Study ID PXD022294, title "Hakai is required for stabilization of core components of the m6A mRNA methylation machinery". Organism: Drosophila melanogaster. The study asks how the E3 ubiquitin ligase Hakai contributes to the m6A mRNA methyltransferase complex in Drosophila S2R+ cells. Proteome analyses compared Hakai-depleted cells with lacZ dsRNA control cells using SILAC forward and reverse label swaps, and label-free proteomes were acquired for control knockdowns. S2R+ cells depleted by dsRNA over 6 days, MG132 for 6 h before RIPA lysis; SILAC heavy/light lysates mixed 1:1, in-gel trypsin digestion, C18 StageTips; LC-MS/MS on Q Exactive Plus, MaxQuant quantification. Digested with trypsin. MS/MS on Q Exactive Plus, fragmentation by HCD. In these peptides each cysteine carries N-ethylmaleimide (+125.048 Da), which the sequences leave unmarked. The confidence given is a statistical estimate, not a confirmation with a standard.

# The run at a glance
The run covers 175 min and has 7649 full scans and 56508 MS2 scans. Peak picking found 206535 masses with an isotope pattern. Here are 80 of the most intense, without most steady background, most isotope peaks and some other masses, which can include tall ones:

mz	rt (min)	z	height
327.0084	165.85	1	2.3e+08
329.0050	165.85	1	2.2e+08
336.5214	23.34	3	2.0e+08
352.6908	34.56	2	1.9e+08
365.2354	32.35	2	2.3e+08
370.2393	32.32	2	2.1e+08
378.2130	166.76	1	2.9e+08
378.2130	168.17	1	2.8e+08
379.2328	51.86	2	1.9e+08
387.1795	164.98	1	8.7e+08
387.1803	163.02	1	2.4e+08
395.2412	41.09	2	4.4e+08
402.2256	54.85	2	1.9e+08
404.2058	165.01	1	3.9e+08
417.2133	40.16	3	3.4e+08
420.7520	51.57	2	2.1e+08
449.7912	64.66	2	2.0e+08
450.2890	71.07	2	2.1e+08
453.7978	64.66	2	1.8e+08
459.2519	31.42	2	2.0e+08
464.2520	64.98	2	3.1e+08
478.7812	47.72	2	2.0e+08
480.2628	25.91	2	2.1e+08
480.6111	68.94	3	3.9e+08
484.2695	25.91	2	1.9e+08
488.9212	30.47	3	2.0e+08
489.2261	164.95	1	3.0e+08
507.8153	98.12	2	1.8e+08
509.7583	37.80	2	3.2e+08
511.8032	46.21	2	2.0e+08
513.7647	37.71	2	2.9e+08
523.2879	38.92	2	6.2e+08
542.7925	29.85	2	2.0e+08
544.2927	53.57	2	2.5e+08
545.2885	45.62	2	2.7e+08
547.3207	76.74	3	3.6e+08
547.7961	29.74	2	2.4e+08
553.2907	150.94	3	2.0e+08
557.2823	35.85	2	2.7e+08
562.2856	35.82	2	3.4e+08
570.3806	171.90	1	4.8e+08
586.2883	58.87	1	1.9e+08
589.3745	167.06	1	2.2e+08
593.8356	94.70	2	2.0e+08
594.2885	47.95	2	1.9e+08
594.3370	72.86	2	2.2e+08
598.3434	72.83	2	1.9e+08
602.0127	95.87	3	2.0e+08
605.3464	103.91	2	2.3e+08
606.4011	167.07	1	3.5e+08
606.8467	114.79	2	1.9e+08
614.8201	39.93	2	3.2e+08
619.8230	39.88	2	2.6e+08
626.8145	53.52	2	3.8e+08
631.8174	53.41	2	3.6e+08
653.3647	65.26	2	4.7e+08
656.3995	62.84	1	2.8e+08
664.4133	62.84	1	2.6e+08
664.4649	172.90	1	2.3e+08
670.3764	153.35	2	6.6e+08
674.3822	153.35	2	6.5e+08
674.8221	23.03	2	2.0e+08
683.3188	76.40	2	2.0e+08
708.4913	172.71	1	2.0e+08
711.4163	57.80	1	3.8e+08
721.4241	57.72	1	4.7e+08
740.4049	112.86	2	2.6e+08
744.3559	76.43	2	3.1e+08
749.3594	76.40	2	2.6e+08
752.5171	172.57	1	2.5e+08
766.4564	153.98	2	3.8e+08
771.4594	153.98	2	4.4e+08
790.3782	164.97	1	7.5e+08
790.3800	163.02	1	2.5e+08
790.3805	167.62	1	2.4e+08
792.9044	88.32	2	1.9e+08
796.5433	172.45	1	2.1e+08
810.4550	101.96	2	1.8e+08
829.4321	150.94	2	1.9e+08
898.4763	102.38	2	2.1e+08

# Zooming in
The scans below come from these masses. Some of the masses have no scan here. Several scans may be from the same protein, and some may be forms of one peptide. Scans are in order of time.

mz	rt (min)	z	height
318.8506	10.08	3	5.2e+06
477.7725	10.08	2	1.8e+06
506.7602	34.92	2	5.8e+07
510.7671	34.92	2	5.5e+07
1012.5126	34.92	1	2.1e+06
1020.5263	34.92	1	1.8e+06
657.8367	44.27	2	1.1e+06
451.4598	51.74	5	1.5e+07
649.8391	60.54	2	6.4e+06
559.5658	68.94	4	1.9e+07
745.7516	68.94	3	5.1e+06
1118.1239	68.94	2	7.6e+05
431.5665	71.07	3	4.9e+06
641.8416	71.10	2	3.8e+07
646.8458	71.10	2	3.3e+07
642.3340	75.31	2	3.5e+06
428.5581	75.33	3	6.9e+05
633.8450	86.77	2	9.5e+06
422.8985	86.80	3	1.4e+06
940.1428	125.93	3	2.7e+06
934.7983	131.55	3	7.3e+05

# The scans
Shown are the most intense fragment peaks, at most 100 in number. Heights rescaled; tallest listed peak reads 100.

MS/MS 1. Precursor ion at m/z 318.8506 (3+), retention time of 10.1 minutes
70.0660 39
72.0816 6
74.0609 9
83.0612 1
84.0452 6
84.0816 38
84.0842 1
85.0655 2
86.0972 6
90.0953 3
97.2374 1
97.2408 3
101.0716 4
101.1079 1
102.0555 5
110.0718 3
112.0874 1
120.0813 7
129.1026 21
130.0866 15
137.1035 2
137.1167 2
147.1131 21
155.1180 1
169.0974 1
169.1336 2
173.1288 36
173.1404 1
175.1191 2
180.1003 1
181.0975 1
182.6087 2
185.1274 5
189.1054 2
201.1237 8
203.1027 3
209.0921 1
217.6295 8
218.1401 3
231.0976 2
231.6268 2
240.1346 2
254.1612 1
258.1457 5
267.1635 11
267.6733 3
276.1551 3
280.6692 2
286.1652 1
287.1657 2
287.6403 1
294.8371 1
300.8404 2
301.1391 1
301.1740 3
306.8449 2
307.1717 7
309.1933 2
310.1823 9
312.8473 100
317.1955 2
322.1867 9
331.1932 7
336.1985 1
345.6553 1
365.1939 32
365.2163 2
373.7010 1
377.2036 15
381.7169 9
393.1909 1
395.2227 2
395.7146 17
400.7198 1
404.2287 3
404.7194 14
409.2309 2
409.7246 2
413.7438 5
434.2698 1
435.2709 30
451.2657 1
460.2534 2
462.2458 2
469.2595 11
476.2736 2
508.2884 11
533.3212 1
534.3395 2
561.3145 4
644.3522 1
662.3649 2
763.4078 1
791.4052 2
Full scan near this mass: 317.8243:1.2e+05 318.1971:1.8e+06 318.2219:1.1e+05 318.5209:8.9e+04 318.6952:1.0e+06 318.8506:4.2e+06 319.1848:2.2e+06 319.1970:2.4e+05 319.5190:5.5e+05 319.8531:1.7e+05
Candidate: QPRPVTEK - almost certain
From: V-type proton ATPase catalytic subunit A isoform 2 (Vha68-2, Q27331) (or a close relative)
Fragment matches:
70.0660	P immonium
72.0816	V immonium
74.0609	y1++
84.0452	E-H2O immonium
84.0816	K-NH3 immonium
101.0716	a1+
101.1079	K immonium
102.0555	E immonium
112.0874	R-NH3 immonium
129.1026	y1-H2O+
130.0866	y1-NH3+
147.1131	y1+
173.1288	int(VT-CO)
180.1003	y3-H2O++
182.6087	b3-H2O++
189.1054	y3++
201.1237	int(VT)
203.1027	int(TE-CO)
209.0921	b2-NH3+
231.0976	int(TE)
231.6268	b4-NH3++
254.1612	int(PR)
258.1457	y2-H2O+
276.1551	y2+
280.6692	b5-H2O++
287.1657	y5++
312.8473	precursor-H2O+++
331.1932	b6-H2O++
365.1939	b3-NH3+
365.2163	y6++
377.2036	y3+
395.7146	b7-H2O++
404.7194	b7++
413.7438	y7++
462.2458	b4-NH3+
476.2736	y4+
561.3145	b5-NH3+
662.3649	b6-NH3+
791.4052	b7-NH3+

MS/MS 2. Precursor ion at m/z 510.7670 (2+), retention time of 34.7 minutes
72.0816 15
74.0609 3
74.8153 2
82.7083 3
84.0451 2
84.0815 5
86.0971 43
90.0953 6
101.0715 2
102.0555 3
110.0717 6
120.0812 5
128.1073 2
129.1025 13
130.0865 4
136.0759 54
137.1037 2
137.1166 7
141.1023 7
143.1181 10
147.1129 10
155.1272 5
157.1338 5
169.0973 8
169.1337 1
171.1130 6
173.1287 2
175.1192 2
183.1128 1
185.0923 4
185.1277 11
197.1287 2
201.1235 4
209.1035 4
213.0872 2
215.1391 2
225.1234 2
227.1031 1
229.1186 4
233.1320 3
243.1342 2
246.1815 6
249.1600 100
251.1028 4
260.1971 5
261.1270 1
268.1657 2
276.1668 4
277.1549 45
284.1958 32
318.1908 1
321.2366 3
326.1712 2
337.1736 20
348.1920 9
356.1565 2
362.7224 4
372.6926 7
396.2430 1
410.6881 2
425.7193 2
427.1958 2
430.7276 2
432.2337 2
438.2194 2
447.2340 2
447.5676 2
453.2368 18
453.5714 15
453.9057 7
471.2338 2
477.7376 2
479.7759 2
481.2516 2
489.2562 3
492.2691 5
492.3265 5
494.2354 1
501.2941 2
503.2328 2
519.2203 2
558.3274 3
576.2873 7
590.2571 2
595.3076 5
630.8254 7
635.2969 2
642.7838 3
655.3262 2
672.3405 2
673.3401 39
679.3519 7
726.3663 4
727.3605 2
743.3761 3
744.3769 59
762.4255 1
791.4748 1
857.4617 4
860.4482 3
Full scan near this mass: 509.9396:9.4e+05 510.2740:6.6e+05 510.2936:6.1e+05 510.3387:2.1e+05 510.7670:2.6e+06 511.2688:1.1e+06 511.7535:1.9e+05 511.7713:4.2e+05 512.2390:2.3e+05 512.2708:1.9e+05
Candidate: YIAPSGNYK[Label:13C(6)15N(2)] - almost certain
From: V-type proton ATPase catalytic subunit A isoform 2 (Vha68-2, Q27331)
Fragment matches:
86.0971	L/I immonium
136.0759	Y immonium
137.1166	y1-H2O+
141.1023	int(AP-CO)
155.1272	y1+
157.1338	int(IA-CO)
169.0973	int(AP)
185.0923	int(PS)
185.1277	int(IA)
249.1600	a2+
277.1549	b2+
318.1908	y2+
337.1736	y6++
348.1920	b3+
356.1565	int(PSGN)
372.6926	y7++
432.2337	y3+
489.2562	y4+
519.2203	int(PSGNY)
576.2873	y5+
655.3262	y6-H2O+
673.3401	y6+
726.3663	y7-H2O+
744.3769	y7+
857.4617	y8+

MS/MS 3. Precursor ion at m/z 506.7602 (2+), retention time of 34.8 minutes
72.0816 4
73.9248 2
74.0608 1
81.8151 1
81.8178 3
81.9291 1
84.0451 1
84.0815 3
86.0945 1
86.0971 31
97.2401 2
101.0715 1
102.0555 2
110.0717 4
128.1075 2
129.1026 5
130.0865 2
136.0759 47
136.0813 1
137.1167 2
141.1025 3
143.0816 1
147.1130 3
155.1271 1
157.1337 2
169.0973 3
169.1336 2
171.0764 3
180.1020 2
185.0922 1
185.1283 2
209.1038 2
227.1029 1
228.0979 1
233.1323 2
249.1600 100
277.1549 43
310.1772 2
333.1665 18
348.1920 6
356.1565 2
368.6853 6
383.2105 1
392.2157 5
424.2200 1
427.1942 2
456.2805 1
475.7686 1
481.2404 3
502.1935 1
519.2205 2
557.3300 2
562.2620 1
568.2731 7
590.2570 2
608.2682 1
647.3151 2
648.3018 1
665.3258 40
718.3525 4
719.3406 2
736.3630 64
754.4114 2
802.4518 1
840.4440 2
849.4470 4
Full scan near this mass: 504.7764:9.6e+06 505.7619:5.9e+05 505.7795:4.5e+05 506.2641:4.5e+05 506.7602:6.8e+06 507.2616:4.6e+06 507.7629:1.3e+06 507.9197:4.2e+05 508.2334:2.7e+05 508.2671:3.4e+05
Against scan 2, this peptide measures about 8.01 Da lighter. Recurring here: scan 2's b2+ and b3+. Moved by the same mass: that scan's y1+ to 147.1130, y2+ to 310.1772, y3+ to 424.2200, y4+ to 481.2404, y5+ to 568.2731.
Candidate: YIAPSGNYK - almost certain
From: V-type proton ATPase catalytic subunit A isoform 2 (Vha68-2, Q27331)
Fragment matches:
84.0815	K-NH3 immonium
86.0971	L/I immonium
129.1026	y1-H2O+
130.0865	y1-NH3+
136.0759	Y immonium
141.1025	int(AP-CO)
147.1130	y1+
157.1337	int(IA-CO)
169.0973	int(AP)
185.0922	int(PS)
185.1283	int(IA)
249.1600	a2+
277.1549	b2+
310.1772	y2+
333.1665	y6++
348.1920	b3+
356.1565	int(PSGN)
368.6853	y7++
424.2200	y3+
481.2404	y4+
519.2205	int(PSGNY)
568.2731	y5+
647.3151	y6-H2O+
648.3018	y6-NH3+
665.3258	y6+
718.3525	y7-H2O+
719.3406	y7-NH3+
736.3630	y7+
849.4470	y8+

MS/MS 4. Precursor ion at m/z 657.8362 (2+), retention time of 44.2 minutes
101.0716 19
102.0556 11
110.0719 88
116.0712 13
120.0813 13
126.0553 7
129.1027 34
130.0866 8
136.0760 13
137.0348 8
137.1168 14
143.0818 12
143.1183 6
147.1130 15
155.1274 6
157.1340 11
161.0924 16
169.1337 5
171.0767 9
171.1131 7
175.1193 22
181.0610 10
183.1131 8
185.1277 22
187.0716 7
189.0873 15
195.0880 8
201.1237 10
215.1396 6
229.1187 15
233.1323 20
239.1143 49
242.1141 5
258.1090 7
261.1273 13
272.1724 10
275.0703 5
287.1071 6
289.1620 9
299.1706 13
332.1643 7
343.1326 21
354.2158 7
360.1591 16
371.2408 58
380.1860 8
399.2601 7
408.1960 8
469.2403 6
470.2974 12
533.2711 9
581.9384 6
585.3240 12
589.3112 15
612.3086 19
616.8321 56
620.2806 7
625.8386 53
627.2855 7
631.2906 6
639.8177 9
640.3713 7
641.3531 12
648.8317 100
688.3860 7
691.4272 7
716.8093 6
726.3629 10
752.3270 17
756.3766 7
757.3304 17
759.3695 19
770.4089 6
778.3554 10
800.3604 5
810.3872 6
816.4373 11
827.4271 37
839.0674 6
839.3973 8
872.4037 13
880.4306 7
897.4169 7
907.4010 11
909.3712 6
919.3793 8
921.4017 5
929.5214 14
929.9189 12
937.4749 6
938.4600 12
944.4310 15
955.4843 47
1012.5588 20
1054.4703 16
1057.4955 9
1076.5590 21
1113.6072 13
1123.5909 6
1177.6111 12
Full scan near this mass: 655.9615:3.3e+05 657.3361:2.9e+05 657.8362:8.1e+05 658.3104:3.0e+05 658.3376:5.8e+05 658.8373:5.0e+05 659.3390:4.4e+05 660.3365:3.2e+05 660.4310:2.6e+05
Candidate: HTM[Oxidation]LQVW[Dioxidation]PVR - highly likely
From: V-type proton ATPase catalytic subunit A isoform 2 (Vha68-2, Q27331) (or a close relative)
Fragment matches:
101.0716	Q immonium
110.0719	H immonium
175.1193	y1+
239.1143	b2+
354.2158	y3-NH3+
371.2408	y3+
589.3112	y4+
625.8386	precursor-CH4SO++
648.8317	precursor-H2O++
688.3860	y5+
726.3629	b6+
816.4373	y6+
880.4306	b7-CH4SO+
929.5214	y7+
944.4310	b7+
1012.5588	y8-CH4SO+
1076.5590	y8+
1113.6072	y9-CH4SO+
1177.6111	y9+

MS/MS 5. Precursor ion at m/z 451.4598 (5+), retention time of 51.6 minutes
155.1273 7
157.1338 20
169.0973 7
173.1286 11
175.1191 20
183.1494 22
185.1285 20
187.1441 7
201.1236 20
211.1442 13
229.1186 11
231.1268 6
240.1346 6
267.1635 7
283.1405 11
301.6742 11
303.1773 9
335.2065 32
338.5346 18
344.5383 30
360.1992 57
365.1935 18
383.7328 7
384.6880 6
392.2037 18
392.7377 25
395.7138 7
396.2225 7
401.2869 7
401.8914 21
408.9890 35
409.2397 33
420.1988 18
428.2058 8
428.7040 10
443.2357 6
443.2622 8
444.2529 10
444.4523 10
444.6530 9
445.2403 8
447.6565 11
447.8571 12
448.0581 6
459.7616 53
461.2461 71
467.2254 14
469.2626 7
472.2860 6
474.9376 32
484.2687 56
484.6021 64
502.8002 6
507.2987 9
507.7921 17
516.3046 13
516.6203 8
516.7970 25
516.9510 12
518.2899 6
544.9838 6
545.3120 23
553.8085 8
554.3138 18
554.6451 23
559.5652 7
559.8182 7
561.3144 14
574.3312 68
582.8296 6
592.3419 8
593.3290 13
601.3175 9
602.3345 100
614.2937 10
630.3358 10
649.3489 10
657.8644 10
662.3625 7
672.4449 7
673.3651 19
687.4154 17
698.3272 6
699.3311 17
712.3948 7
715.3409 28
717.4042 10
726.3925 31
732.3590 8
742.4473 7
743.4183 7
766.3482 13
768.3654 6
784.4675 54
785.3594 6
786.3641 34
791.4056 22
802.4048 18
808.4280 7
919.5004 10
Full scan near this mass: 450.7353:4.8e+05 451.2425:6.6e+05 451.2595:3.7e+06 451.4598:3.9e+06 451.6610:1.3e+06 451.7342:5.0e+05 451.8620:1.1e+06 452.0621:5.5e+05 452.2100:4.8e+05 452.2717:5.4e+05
Candidate: QPRPVTEKLPANHPLLTGQR isolated at M+1 - almost certain
From: V-type proton ATPase catalytic subunit A isoform 2 (Vha68-2, Q27331)
Fragment matches:
169.0973	int(PA)
173.1286	int(VT-CO)
175.1191	y1+
183.1494	int(LP-CO)
201.1236	int(VT)
211.1442	int(LP)
231.1268	y4++
283.1405	int(PAN)
303.1773	y2+
335.2065	y6-H2O++
360.1992	y3+
365.1935	b3-NH3+
383.7328	y7-H2O++
392.7377	y7++
395.7138	b7-H2O++
396.2225	int(LPAN)
401.8914	y11+++
420.1988	int(PANH)
443.2357	y4-H2O+
447.6565	precursor-H2O^5
447.8571	precursor-NH3^5
448.0581	precursor-NH3^5 M+1
459.7616	b8-H2O++
461.2461	y4+
516.3046	b9-H2O++
516.7970	b9-NH3++
518.2899	y9++
553.8085	y10++
554.3138	y10++ M+1
561.3144	b5-NH3+
574.3312	y5+
593.3290	y11-H2O++
602.3345	y11++
630.3358	int(PANHPL)
657.8644	b12-NH3++
662.3625	b6-NH3+
687.4154	y6+
726.3925	b13-NH3++
784.4675	y7+
791.4056	b7-NH3+
808.4280	b7+
919.5004	b8-NH3+

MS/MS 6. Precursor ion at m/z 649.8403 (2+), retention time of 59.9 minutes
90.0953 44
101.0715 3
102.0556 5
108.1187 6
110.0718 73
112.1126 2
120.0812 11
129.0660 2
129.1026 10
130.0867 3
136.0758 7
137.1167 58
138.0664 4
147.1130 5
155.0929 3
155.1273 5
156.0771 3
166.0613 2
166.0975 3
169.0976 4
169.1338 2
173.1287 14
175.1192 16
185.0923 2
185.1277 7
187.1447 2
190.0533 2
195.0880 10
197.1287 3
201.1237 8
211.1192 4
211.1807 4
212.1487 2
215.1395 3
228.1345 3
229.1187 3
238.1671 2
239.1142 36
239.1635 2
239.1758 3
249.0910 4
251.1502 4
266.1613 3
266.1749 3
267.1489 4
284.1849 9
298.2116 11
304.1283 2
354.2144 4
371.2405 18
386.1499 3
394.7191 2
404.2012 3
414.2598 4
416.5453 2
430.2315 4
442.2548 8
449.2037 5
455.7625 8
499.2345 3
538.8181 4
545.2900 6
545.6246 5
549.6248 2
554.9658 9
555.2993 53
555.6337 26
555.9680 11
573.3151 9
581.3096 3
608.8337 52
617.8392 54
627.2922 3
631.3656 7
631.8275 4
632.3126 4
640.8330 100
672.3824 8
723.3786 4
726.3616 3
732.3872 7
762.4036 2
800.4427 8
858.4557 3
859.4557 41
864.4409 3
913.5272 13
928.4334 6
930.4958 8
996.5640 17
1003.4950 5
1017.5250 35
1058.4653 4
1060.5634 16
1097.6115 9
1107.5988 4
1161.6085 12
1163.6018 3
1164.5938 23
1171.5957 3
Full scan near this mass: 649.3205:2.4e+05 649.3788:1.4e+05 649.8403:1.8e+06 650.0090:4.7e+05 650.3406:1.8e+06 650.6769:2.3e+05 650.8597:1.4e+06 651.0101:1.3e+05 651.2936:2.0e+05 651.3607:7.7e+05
Compared with scan 4, the neutral mass is about 15.99 Da lighter. The peaks in common include scan 4's b2+, b6+, y1+ and y3+. Moved by the same mass: scan 4's b7+ to 928.4334, y4+ to 573.3151, y5+ to 672.3824, y6+ to 800.4427, y7+ to 913.5272.
Candidate: HTM[Oxidation]LQVW[Oxidation]PVR - highly likely
From: V-type proton ATPase catalytic subunit A isoform 2 (Vha68-2, Q27331) (or a close relative)
Fragment matches:
101.0715	Q immonium
110.0718	H immonium
175.1192	y1+
211.1192	a2+
239.1142	b2+
354.2144	y3-NH3+
371.2405	y3+
386.1499	b3+
499.2345	b4+
573.3151	y4+
581.3096	y9++
617.8392	precursor-CH4SO++
627.2922	b5+
640.8330	precursor-H2O++
672.3824	y5+
726.3616	b6+
800.4427	y6+
864.4409	b7-CH4SO+
913.5272	y7+
928.4334	b7+
996.5640	y8-CH4SO+
1060.5634	y8+
1097.6115	y9-CH4SO+
1161.6085	y9+

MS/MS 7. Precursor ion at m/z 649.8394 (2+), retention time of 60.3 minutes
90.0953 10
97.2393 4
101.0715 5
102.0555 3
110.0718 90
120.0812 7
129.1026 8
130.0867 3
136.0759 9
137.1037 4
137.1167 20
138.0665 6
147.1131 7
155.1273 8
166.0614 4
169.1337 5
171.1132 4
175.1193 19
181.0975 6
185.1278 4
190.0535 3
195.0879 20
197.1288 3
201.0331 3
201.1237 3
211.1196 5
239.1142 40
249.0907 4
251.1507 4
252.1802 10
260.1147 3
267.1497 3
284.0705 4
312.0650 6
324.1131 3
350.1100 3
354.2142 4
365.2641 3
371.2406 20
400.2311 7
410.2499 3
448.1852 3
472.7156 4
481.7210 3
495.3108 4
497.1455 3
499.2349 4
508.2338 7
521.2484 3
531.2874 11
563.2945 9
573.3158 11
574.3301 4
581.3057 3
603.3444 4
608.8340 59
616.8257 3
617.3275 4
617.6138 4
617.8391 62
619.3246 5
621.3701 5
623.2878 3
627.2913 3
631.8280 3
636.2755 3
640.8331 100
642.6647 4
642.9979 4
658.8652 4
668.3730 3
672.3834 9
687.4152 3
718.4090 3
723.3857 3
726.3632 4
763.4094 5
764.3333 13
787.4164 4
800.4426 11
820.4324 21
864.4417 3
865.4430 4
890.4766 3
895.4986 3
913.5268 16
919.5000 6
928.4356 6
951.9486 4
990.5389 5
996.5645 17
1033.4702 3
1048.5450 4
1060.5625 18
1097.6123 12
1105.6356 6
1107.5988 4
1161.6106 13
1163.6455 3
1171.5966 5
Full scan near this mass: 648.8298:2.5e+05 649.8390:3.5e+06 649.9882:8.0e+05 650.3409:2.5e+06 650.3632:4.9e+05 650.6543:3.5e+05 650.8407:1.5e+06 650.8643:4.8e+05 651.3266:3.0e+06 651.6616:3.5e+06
The same precursor as scan 6 and at about the same time. The peaks in common include scan 6's y3+, y4+, y5+, y6+, y7+, y8+, y9+ and y9++.
Candidate: HTM[Oxidation]LQVW[Oxidation]PVR - highly likely
From: V-type proton ATPase catalytic subunit A isoform 2 (Vha68-2, Q27331) (or a close relative)
Fragment matches:
101.0715	Q immonium
110.0718	H immonium
169.1337	int(PV-CO)
175.1193	y1+
197.1288	int(PV)
211.1196	a2+
239.1142	b2+
249.0907	int(TM[Oxidation])
354.2142	y3-NH3+
371.2406	y3+
499.2349	b4+
563.2945	b5-CH4SO+
573.3158	y4+
581.3057	y9++
617.8391	precursor-CH4SO++
627.2913	b5+
640.8331	precursor-H2O++
672.3834	y5+
726.3632	b6+
800.4426	y6+
864.4417	b7-CH4SO+
913.5268	y7+
928.4356	b7+
996.5645	y8-CH4SO+
1060.5625	y8+
1097.6123	y9-CH4SO+
1161.6106	y9+

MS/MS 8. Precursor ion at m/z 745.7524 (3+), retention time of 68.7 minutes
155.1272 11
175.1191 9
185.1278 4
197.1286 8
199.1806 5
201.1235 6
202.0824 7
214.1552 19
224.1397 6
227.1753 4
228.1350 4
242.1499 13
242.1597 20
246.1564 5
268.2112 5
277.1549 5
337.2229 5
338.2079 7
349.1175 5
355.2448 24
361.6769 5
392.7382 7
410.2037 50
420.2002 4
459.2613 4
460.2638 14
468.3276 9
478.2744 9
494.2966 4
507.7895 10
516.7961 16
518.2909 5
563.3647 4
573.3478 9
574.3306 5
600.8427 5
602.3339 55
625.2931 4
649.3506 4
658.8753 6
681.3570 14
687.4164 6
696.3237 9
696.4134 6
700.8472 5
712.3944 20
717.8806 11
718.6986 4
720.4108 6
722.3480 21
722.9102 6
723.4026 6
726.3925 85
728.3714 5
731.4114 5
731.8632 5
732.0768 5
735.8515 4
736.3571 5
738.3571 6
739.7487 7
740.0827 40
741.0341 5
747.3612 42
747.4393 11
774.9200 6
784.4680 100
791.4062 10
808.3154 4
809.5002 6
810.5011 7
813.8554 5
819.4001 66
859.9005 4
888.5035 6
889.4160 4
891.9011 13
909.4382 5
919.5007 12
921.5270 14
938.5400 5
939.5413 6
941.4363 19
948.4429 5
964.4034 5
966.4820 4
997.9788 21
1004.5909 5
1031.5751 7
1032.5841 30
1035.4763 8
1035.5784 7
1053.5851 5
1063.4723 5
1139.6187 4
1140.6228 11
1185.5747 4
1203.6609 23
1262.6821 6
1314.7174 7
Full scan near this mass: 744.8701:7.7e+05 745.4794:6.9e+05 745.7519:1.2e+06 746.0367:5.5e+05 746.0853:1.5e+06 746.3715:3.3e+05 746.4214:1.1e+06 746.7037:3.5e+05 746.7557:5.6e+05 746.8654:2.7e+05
Candidate: [Gln->pyro-Glu]-QPRPVTEKLPANHPLLTGQR - almost certain
From: V-type proton ATPase catalytic subunit A isoform 2 (Vha68-2, Q27331)
Fragment matches:
175.1191	y1+
197.1286	int(PV)
199.1806	int(LL-CO)
201.1235	int(VT)
227.1753	int(LL)
392.7382	y7++
420.2002	int(PANH)
507.7895	b9-H2O++
516.7961	b9++
518.2909	y9++
574.3306	y5+
600.8427	b11++
602.3339	y11++
649.3506	b12-NH3++
658.8753	y12++
687.4164	y6+
717.8806	b13-NH3++
726.3925	b13++
739.7487	precursor-H2O+++
740.0827	precursor-NH3+++
774.9200	b14++
784.4680	y7+
791.4062	b7+
919.5007	b8+
921.5270	y8+
1004.5909	a9+
1032.5841	b9+
1035.5784	y9+
1203.6609	y11+
1314.7174	b12+
Likely co-fragmented peptide: QLIVGVNKM[Oxidation]DSSEPPYSEAR (3+), giving b2+ 242.1499, y2+ 246.1564, y5+ 625.2931, y6+ 722.3480, y7+ 819.4001, y8+ 948.4429, y9+ 1035.4763

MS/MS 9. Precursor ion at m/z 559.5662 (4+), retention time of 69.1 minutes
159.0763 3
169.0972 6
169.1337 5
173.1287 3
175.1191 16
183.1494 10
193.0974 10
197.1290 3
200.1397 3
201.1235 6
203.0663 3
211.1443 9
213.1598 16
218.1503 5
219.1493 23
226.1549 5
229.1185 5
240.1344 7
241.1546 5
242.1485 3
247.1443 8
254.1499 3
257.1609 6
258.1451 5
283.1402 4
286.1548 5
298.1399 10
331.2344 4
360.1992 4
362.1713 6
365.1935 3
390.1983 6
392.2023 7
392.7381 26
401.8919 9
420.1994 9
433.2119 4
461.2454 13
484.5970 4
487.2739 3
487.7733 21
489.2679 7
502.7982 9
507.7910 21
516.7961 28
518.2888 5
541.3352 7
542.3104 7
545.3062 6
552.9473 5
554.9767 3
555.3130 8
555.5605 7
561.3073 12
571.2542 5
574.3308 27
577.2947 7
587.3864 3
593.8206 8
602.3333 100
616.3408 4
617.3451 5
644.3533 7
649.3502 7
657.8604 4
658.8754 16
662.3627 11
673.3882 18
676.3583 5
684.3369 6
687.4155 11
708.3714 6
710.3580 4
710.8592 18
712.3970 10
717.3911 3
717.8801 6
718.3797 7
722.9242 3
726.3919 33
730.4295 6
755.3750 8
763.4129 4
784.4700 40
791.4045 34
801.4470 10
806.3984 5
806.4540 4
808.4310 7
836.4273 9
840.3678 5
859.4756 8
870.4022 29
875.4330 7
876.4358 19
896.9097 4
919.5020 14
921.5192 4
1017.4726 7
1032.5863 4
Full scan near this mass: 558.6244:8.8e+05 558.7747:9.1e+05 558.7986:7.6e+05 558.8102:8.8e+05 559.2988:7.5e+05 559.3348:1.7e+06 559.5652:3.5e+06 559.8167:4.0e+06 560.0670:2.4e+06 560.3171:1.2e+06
The same neutral mass as scan 8, in a different charge state and at about the same time. Shared peaks include that scan's y5+, y6+, y7+, y7++, y8+, y9++, y11++ and y12++.
Candidate: [Gln->pyro-Glu]-QPRPVTEKLPANHPLLTGQR - almost certain
From: V-type proton ATPase catalytic subunit A isoform 2 (Vha68-2, Q27331)
Fragment matches:
159.0763	int(TG)
169.0972	int(PA)
169.1337	int(PV-CO)
173.1287	int(VT-CO)
175.1191	y1+
183.1494	int(LP-CO)
197.1290	int(PV)
201.1235	int(VT)
211.1443	int(LP)
240.1344	int(EK-H2O)
258.1451	int(EK)
283.1402	int(PAN)
286.1548	y2-NH3+
360.1992	y3+
365.1935	b3+
392.7381	y7++
401.8919	y11+++
420.1994	int(PANH)
461.2454	y4+
484.5970	b13+++
507.7910	b9-H2O++
516.7961	b9++
518.2888	y9++
555.3130	precursor-NH3++++
555.5605	precursor-NH3++++ M+1
574.3308	y5+
593.8206	y11-NH3++
602.3333	y11++
644.3533	b6-H2O+
649.3502	b12-NH3++
657.8604	b12++
658.8754	y12++
662.3627	b6+
687.4155	y6+
717.3911	b13-H2O++
717.8801	b13-NH3++
718.3797	b13-NH3++ M+1
722.9242	y13++
726.3919	b13++
763.4129	a7+
784.4700	y7+
791.4045	b7+
919.5020	b8+
921.5192	y8+
1032.5863	b9+

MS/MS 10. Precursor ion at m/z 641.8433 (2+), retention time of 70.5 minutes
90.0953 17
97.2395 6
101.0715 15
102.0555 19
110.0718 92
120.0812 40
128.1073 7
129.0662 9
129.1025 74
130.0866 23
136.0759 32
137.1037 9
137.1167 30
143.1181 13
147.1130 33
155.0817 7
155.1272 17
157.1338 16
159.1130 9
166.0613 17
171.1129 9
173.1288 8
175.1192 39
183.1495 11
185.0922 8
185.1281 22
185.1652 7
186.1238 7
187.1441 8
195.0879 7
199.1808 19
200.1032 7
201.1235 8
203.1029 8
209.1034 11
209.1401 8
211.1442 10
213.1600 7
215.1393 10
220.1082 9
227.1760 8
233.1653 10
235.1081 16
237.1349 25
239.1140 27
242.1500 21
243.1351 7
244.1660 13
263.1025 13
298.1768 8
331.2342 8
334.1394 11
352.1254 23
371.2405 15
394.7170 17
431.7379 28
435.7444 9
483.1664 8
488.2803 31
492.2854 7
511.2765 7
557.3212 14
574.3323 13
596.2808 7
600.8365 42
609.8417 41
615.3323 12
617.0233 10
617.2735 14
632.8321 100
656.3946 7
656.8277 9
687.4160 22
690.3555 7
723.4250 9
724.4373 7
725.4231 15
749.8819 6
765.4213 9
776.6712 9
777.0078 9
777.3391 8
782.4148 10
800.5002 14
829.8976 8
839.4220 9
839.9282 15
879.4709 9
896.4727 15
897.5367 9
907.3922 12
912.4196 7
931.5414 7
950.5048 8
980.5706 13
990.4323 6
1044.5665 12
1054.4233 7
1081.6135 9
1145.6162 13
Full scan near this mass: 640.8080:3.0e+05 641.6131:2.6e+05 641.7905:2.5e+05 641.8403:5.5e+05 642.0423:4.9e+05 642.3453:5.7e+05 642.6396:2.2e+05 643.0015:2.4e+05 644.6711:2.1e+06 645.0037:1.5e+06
Compared with scan 7, this peptide measures about 15.99 Da lighter. Recurring here: that scan's b2+, y1+ and y3+. Moved by the same mass: scan 7's y4+ to 557.3212, y5+ to 656.3946, y7+ to 897.5367, y8+ to 1044.5665, y9+ to 1145.6162.
Candidate: HTM[Oxidation]LQVWPVR - almost certain
From: V-type proton ATPase catalytic subunit A isoform 2 (Vha68-2, Q27331) (or a close relative)
Fragment matches:
101.0715	Q immonium
110.0718	H immonium
175.1192	y1+
239.1140	b2+
371.2405	y3+
557.3212	y4+
609.8417	precursor-CH4SO++
632.8321	precursor-H2O++
656.3946	y5+
897.5367	y7+
980.5706	y8-CH4SO+
1044.5665	y8+
1081.6135	y9-CH4SO+
1145.6162	y9+

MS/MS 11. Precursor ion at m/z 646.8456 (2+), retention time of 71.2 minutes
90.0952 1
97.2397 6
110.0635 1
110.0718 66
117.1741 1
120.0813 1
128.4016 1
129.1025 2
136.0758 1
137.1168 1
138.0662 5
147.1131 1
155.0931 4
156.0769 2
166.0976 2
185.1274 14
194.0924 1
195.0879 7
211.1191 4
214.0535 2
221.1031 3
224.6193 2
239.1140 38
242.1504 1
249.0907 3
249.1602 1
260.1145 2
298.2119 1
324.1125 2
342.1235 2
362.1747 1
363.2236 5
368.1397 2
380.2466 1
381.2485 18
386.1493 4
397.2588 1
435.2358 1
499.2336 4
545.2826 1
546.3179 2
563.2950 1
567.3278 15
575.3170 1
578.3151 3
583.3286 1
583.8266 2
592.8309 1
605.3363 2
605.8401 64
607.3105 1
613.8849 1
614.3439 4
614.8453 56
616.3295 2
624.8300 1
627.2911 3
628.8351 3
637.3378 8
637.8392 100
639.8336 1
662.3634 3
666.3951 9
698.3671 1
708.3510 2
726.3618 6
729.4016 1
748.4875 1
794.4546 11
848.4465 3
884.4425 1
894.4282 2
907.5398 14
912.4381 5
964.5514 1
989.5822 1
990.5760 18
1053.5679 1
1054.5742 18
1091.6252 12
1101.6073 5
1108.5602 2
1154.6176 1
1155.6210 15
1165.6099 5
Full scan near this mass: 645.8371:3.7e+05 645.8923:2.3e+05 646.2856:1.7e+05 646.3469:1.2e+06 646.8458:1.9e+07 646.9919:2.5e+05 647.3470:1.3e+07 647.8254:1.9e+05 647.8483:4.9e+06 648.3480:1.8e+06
Compared with scan 7, the neutral mass is about 5.99 Da lighter. The peaks in common include scan 7's b2+, b4+, b5+ and b6+. Moved by the same mass: scan 7's y4+ to 567.3278, y5+ to 666.3951, y6+ to 794.4546, y7+ to 907.5398, y8+ to 1054.5742.
Candidate: HTM[Oxidation]LQVWPVR[Label:13C(6)15N(4)] - almost certain
From: V-type proton ATPase catalytic subunit A isoform 2 (Vha68-2, Q27331) (or a close relative)
Fragment matches:
110.0718	H immonium
185.1274	y1+
211.1191	a2+
221.1031	b2-H2O+
239.1140	b2+
242.1504	int(LQ)
249.0907	int(TM[Oxidation])
362.1747	int(TM[Oxidation]L)
368.1397	b3-H2O+
381.2485	y3+
386.1493	b3+
435.2358	b4-CH4SO+
499.2336	b4+
546.3179	y9-CH4SO++
563.2950	b5-CH4SO+
567.3278	y4+
578.3151	y9++
614.8453	precursor-CH4SO++
627.2911	b5+
637.8392	precursor-H2O++
662.3634	b6-CH4SO+
666.3951	y5+
698.3671	a6+
708.3510	b6-H2O+
726.3618	b6+
794.4546	y6+
848.4465	b7-CH4SO+
884.4425	a7+
894.4282	b7-H2O+
907.5398	y7+
912.4381	b7+
990.5760	y8-CH4SO+
1054.5742	y8+
1091.6252	y9-CH4SO+
1108.5602	b9+
1155.6210	y9+

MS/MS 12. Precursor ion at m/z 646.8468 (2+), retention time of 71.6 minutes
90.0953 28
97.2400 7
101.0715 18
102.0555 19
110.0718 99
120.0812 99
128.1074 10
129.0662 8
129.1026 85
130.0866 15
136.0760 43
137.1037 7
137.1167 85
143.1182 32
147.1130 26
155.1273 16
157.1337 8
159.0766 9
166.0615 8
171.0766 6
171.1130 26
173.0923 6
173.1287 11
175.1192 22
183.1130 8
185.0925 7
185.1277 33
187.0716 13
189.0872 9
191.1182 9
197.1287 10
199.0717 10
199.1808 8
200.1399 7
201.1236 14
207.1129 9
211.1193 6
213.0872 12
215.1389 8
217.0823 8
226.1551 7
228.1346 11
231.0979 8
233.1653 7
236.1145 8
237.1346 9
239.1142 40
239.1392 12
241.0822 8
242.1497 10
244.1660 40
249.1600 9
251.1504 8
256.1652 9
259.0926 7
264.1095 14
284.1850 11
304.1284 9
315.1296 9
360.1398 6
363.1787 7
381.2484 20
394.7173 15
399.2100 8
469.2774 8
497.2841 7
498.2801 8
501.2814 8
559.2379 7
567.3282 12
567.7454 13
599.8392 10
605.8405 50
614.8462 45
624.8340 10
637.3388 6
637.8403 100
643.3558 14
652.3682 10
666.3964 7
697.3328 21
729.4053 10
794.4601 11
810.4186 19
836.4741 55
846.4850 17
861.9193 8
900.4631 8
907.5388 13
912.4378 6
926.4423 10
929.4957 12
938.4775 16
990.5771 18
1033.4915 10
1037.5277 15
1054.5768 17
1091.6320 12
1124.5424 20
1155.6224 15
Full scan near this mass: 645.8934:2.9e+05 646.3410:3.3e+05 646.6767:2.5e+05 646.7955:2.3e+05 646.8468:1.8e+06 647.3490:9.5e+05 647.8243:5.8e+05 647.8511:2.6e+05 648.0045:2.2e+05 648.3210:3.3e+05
Same precursor as scan 11 and at about the same time. Recurring here: that scan's y1+, y3+, y4+, y5+, y6+, y7+, y8+ and y9+.
Candidate: HTM[Oxidation]LQVWPVR[Label:13C(6)15N(4)] - highly likely
From: V-type proton ATPase catalytic subunit A isoform 2 (Vha68-2, Q27331) (or a close relative)
Fragment matches:
101.0715	Q immonium
110.0718	H immonium
185.1277	y1+
211.1193	a2+
239.1142	b2+
381.2484	y3+
567.3282	y4+
614.8462	precursor-CH4SO++
637.8403	precursor-H2O++
666.3964	y5+
794.4601	y6+
907.5388	y7+
912.4378	b7+
990.5771	y8-CH4SO+
1054.5768	y8+
1155.6224	y9+

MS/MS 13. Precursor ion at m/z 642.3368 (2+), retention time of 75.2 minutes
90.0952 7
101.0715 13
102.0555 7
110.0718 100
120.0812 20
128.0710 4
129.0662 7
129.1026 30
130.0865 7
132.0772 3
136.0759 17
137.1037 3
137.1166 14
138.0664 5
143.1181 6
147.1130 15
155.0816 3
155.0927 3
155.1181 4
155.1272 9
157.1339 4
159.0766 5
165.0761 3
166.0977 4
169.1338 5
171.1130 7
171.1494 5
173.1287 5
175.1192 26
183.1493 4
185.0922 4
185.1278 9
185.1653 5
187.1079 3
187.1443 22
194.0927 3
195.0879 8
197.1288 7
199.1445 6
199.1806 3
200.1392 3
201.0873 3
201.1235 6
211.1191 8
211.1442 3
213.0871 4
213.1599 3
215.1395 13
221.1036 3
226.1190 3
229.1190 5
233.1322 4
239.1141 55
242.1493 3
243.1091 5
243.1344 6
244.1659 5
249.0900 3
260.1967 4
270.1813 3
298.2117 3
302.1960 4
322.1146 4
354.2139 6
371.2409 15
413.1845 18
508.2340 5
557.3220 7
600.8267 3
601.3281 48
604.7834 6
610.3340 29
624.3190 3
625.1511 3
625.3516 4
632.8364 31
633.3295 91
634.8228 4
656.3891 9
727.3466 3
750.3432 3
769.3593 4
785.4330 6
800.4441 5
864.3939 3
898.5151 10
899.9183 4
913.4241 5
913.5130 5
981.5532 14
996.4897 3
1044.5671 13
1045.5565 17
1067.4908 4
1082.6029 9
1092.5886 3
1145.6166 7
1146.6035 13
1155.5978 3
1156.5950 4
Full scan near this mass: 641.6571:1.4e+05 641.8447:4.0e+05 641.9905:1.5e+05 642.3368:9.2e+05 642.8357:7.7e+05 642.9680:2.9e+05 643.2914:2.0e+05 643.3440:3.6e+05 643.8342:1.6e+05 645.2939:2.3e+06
Relative to scan 10, this peptide measures about 0.99 Da heavier. Recurring here: that scan's b2+, y1+, y3+, y4+ and y5+. Shifted by that mass: that scan's y7+ to 898.5151, y8+ to 1045.5565, y9+ to 1146.6035.
Candidate: HTM[Oxidation]LQ[Deamidated]VWPVR - almost certain
From: V-type proton ATPase catalytic subunit A isoform 2 (Vha68-2, Q27331) (or a close relative)
Fragment matches:
110.0718	H immonium
175.1192	y1+
211.1191	a2+
221.1036	b2-H2O+
239.1141	b2+
354.2139	y3-NH3+
371.2409	y3+
557.3220	y4+
610.3340	precursor-CH4SO++
633.3295	precursor-H2O++
656.3891	y5+
727.3466	b6+
785.4330	y6+
898.5151	y7+
913.4241	b7+
981.5532	y8-CH4SO+
1045.5565	y8+
1082.6029	y9-CH4SO+
1146.6035	y9+

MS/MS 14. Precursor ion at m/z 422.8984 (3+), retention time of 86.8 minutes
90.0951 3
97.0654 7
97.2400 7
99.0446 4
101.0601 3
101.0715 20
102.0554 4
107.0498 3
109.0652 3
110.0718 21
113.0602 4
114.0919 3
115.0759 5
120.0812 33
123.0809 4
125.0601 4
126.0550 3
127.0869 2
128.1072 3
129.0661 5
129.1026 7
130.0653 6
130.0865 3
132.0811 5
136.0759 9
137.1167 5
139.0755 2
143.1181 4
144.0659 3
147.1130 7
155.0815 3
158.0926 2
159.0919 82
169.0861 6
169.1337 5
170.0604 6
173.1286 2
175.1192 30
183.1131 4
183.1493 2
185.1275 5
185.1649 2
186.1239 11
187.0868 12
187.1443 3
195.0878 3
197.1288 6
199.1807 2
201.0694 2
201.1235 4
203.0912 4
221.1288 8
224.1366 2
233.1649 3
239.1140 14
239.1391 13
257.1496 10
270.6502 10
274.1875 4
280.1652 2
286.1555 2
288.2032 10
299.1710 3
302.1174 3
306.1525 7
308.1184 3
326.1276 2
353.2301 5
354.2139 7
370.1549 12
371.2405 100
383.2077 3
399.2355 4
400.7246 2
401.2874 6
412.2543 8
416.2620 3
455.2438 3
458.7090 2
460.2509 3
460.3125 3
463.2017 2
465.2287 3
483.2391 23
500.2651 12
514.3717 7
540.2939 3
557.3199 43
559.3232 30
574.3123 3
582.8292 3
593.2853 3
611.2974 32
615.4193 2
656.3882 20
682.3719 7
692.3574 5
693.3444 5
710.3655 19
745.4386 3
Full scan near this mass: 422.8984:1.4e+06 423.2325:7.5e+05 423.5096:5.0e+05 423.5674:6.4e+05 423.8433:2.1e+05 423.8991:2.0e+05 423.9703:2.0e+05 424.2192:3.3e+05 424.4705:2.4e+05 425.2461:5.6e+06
Compared with scan 10, the neutral mass is about 16.00 Da lighter. The peaks in common include that scan's b2+, y1+, y3+, y4+ and y5+.
Candidate: HTMLQVWPVR - almost certain
From: V-type proton ATPase catalytic subunit A isoform 2 (Vha68-2, Q27331) (or a close relative)
Fragment matches:
101.0715	Q immonium
110.0718	H immonium
158.0926	y1-NH3+
159.0919	W immonium
169.1337	int(PV-CO)
175.1192	y1+
186.1239	y3++
197.1288	int(PV)
239.1140	b2+
270.6502	y4-NH3++
274.1875	y2+
286.1555	int(VW)
306.1525	b5++
353.2301	y3-H2O+
354.2139	y3-NH3+
370.1549	b3+
371.2405	y3+
383.2077	int(VWP)
455.2438	a4+
465.2287	b4-H2O+
483.2391	b4+
540.2939	y4-NH3+
557.3199	y4+
593.2853	b5-H2O+
611.2974	b5+
656.3882	y5+
682.3719	a6+
692.3574	b6-H2O+
693.3444	b6-NH3+
710.3655	b6+

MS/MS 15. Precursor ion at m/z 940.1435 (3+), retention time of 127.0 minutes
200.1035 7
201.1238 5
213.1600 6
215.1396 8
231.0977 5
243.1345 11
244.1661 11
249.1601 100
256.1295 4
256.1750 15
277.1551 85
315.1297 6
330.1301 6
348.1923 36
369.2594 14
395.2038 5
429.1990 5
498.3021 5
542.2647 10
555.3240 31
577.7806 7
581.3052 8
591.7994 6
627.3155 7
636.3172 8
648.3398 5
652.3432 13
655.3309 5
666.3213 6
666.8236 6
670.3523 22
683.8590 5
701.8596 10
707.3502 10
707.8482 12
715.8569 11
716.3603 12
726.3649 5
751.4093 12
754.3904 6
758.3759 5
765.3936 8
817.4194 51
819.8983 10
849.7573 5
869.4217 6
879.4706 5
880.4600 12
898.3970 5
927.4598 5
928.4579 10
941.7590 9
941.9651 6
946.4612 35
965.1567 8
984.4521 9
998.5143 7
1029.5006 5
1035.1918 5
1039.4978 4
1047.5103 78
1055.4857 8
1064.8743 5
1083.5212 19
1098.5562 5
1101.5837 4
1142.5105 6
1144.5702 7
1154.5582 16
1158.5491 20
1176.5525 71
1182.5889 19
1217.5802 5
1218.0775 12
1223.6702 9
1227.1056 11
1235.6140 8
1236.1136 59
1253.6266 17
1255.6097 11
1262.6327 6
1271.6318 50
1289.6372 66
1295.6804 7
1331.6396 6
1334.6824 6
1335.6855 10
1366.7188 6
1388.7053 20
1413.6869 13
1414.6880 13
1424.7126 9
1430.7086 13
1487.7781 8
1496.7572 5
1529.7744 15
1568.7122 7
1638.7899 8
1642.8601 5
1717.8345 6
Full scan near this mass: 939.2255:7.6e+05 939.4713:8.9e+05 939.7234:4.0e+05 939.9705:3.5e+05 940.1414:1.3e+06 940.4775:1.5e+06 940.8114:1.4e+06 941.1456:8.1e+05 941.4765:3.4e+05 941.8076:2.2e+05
Against scan 2, the neutral mass is about 1797.89 Da heavier. Recurring here: that scan's b2+ and b3+. Shifted by that mass, divided by the ion's charge: scan 2's y6++ to 1236.1136 (y22++ here), y7++ to 1271.6318 (y23++ here).
Candidate: YIAPSGNYK[Label:13C(6)15N(2)]VDDVVLETEFDGEITK[Label:13C(6)15N(2)] - almost certain
From: V-type proton ATPase catalytic subunit A isoform 2 (Vha68-2, Q27331)
Fragment matches:
213.1600	int(VL)
215.1396	int(IT)
231.0977	int(ET)
243.1345	int(LE)
249.1601	a2+
256.1295	int(APS)
256.1750	y2+
277.1551	b2+
330.1301	int(VDD)
348.1923	b3+
369.2594	y3+
429.1990	int(VDDV)
498.3021	y4+
555.3240	y5+
636.3172	y11-H2O++
652.3432	y6-H2O+
655.3309	int(PSGNYK[Label:13C(6)15N(2)])
666.3213	b12++
666.8236	b12++ M+1
670.3523	y6+
707.3502	b13-NH3++
707.8482	b13-NH3++ M+1
715.8569	b13++
716.3603	b13++ M+1
765.3936	b14++
817.4194	y7+
928.4579	y8-H2O+
946.4612	y8+
1029.5006	y9-H2O+
1047.5103	y9+
1101.5837	b10+
1158.5491	y10-H2O+
1176.5525	y10+
1227.1056	y22-H2O++
1236.1136	y22++
1262.6327	y23-H2O++
1271.6318	y23++
1289.6372	y11+
1331.6396	b12+
1388.7053	y12+
1413.6869	b13-NH3+
1414.6880	b13-NH3+ M+1
1430.7086	b13+
1487.7781	y13+
1529.7744	b14+
1642.8601	b15+
1717.8345	y15+

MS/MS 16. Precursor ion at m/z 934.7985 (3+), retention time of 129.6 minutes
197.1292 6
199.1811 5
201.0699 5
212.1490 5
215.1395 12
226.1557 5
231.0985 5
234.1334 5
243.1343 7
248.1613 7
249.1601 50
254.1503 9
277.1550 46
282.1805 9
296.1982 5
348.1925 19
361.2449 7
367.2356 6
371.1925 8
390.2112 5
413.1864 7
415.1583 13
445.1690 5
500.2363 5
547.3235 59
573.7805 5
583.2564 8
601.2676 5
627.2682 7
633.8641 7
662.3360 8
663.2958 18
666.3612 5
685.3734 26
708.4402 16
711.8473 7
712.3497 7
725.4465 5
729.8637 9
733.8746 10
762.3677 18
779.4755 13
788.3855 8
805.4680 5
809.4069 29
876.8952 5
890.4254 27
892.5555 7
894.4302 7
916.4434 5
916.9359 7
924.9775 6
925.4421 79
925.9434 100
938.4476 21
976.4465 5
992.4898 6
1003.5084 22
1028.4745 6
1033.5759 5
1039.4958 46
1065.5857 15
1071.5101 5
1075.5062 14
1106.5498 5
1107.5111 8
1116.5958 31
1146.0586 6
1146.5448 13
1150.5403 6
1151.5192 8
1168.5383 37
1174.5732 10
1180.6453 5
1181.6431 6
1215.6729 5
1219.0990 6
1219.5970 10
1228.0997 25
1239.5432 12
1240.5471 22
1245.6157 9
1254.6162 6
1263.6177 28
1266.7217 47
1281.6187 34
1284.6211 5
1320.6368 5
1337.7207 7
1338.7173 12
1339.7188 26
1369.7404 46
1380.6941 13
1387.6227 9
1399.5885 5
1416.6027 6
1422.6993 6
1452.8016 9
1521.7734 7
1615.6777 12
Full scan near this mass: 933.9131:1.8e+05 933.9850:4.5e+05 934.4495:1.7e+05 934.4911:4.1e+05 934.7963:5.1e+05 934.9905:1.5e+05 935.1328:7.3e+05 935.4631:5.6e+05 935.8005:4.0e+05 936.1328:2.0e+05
Relative to scan 15, the neutral mass is about 16.04 Da lighter. Recurring here: that scan's b2+ and b3+. Moved by the same mass, divided by the ion's charge: that scan's y22++ to 1228.0997, y23++ to 1263.6177.
Candidate: YIAPSGNYKVDDVVLETEFDGEITK - highly likely
From: V-type proton ATPase catalytic subunit A isoform 2 (Vha68-2, Q27331)
Fragment matches:
248.1613	y2+
249.1601	a2+
277.1550	b2+
282.1805	int(IAP)
348.1925	b3+
361.2449	y3+
662.3360	y6+
711.8473	b13++
712.3497	b13++ M+1
809.4069	y7+
938.4476	y8+
1039.4958	y9+
1151.5192	y10-NH3+
1168.5383	y10+
1219.0990	y22-H2O++
1219.5970	y22-NH3++
1228.0997	y22++
1254.6162	y23-H2O++
1263.6177	y23++
1281.6187	y11+
1380.6941	y12+
1422.6993	b13+
1521.7734	b14+

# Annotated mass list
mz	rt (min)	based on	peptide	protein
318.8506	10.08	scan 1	QPRPVTEK	Vha68-2 (or a close relative)
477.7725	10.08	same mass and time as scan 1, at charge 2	QPRPVTEK	Vha68-2 (or a close relative)
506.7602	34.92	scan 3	YIAPSGNYK	Vha68-2
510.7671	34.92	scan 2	YIAPSGNYK[Label:13C(6)15N(2)]	Vha68-2
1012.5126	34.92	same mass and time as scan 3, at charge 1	YIAPSGNYK	Vha68-2
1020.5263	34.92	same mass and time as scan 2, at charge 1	YIAPSGNYK[Label:13C(6)15N(2)]	Vha68-2
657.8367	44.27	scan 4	HTM[Oxidation]LQVW[Dioxidation]PVR	Vha68-2 (or a close relative)
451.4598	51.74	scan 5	QPRPVTEKLPANHPLLTGQR isolated at M+1	Vha68-2
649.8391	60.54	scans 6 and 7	HTM[Oxidation]LQVW[Oxidation]PVR	Vha68-2 (or a close relative)
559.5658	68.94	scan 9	[Gln->pyro-Glu]-QPRPVTEKLPANHPLLTGQR	Vha68-2
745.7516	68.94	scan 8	[Gln->pyro-Glu]-QPRPVTEKLPANHPLLTGQR	Vha68-2
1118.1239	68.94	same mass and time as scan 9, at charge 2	[Gln->pyro-Glu]-QPRPVTEKLPANHPLLTGQR	Vha68-2
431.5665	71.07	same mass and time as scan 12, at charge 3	HTM[Oxidation]LQVWPVR[Label:13C(6)15N(4)]	Vha68-2 (or a close relative)
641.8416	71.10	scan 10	HTM[Oxidation]LQVWPVR	Vha68-2 (or a close relative)
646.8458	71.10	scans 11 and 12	HTM[Oxidation]LQVWPVR[Label:13C(6)15N(4)]	Vha68-2 (or a close relative)
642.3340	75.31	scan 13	HTM[Oxidation]LQ[Deamidated]VWPVR	Vha68-2 (or a close relative)
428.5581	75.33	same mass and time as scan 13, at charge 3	HTM[Oxidation]LQ[Deamidated]VWPVR	Vha68-2 (or a close relative)
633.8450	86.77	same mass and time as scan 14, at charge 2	HTMLQVWPVR	Vha68-2 (or a close relative)
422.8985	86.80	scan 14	HTMLQVWPVR	Vha68-2 (or a close relative)
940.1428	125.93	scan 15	YIAPSGNYK[Label:13C(6)15N(2)]VDDVVLETEFDGEITK[Label:13C(6)15N(2)]	Vha68-2
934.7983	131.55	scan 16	YIAPSGNYKVDDVVLETEFDGEITK	Vha68-2

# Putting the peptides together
- Scans 1, 2, 3, 4, 5, 6, 7, 8, 9, 10, 11, 12, 13, 14, 15 and 16: 5 peptides of V-type proton ATPase catalytic subunit A isoform 2 (Vha68-2, Q27331). These scans cover residues 175-229 of its 614 residues. 2 of the peptides could also come from a close relative.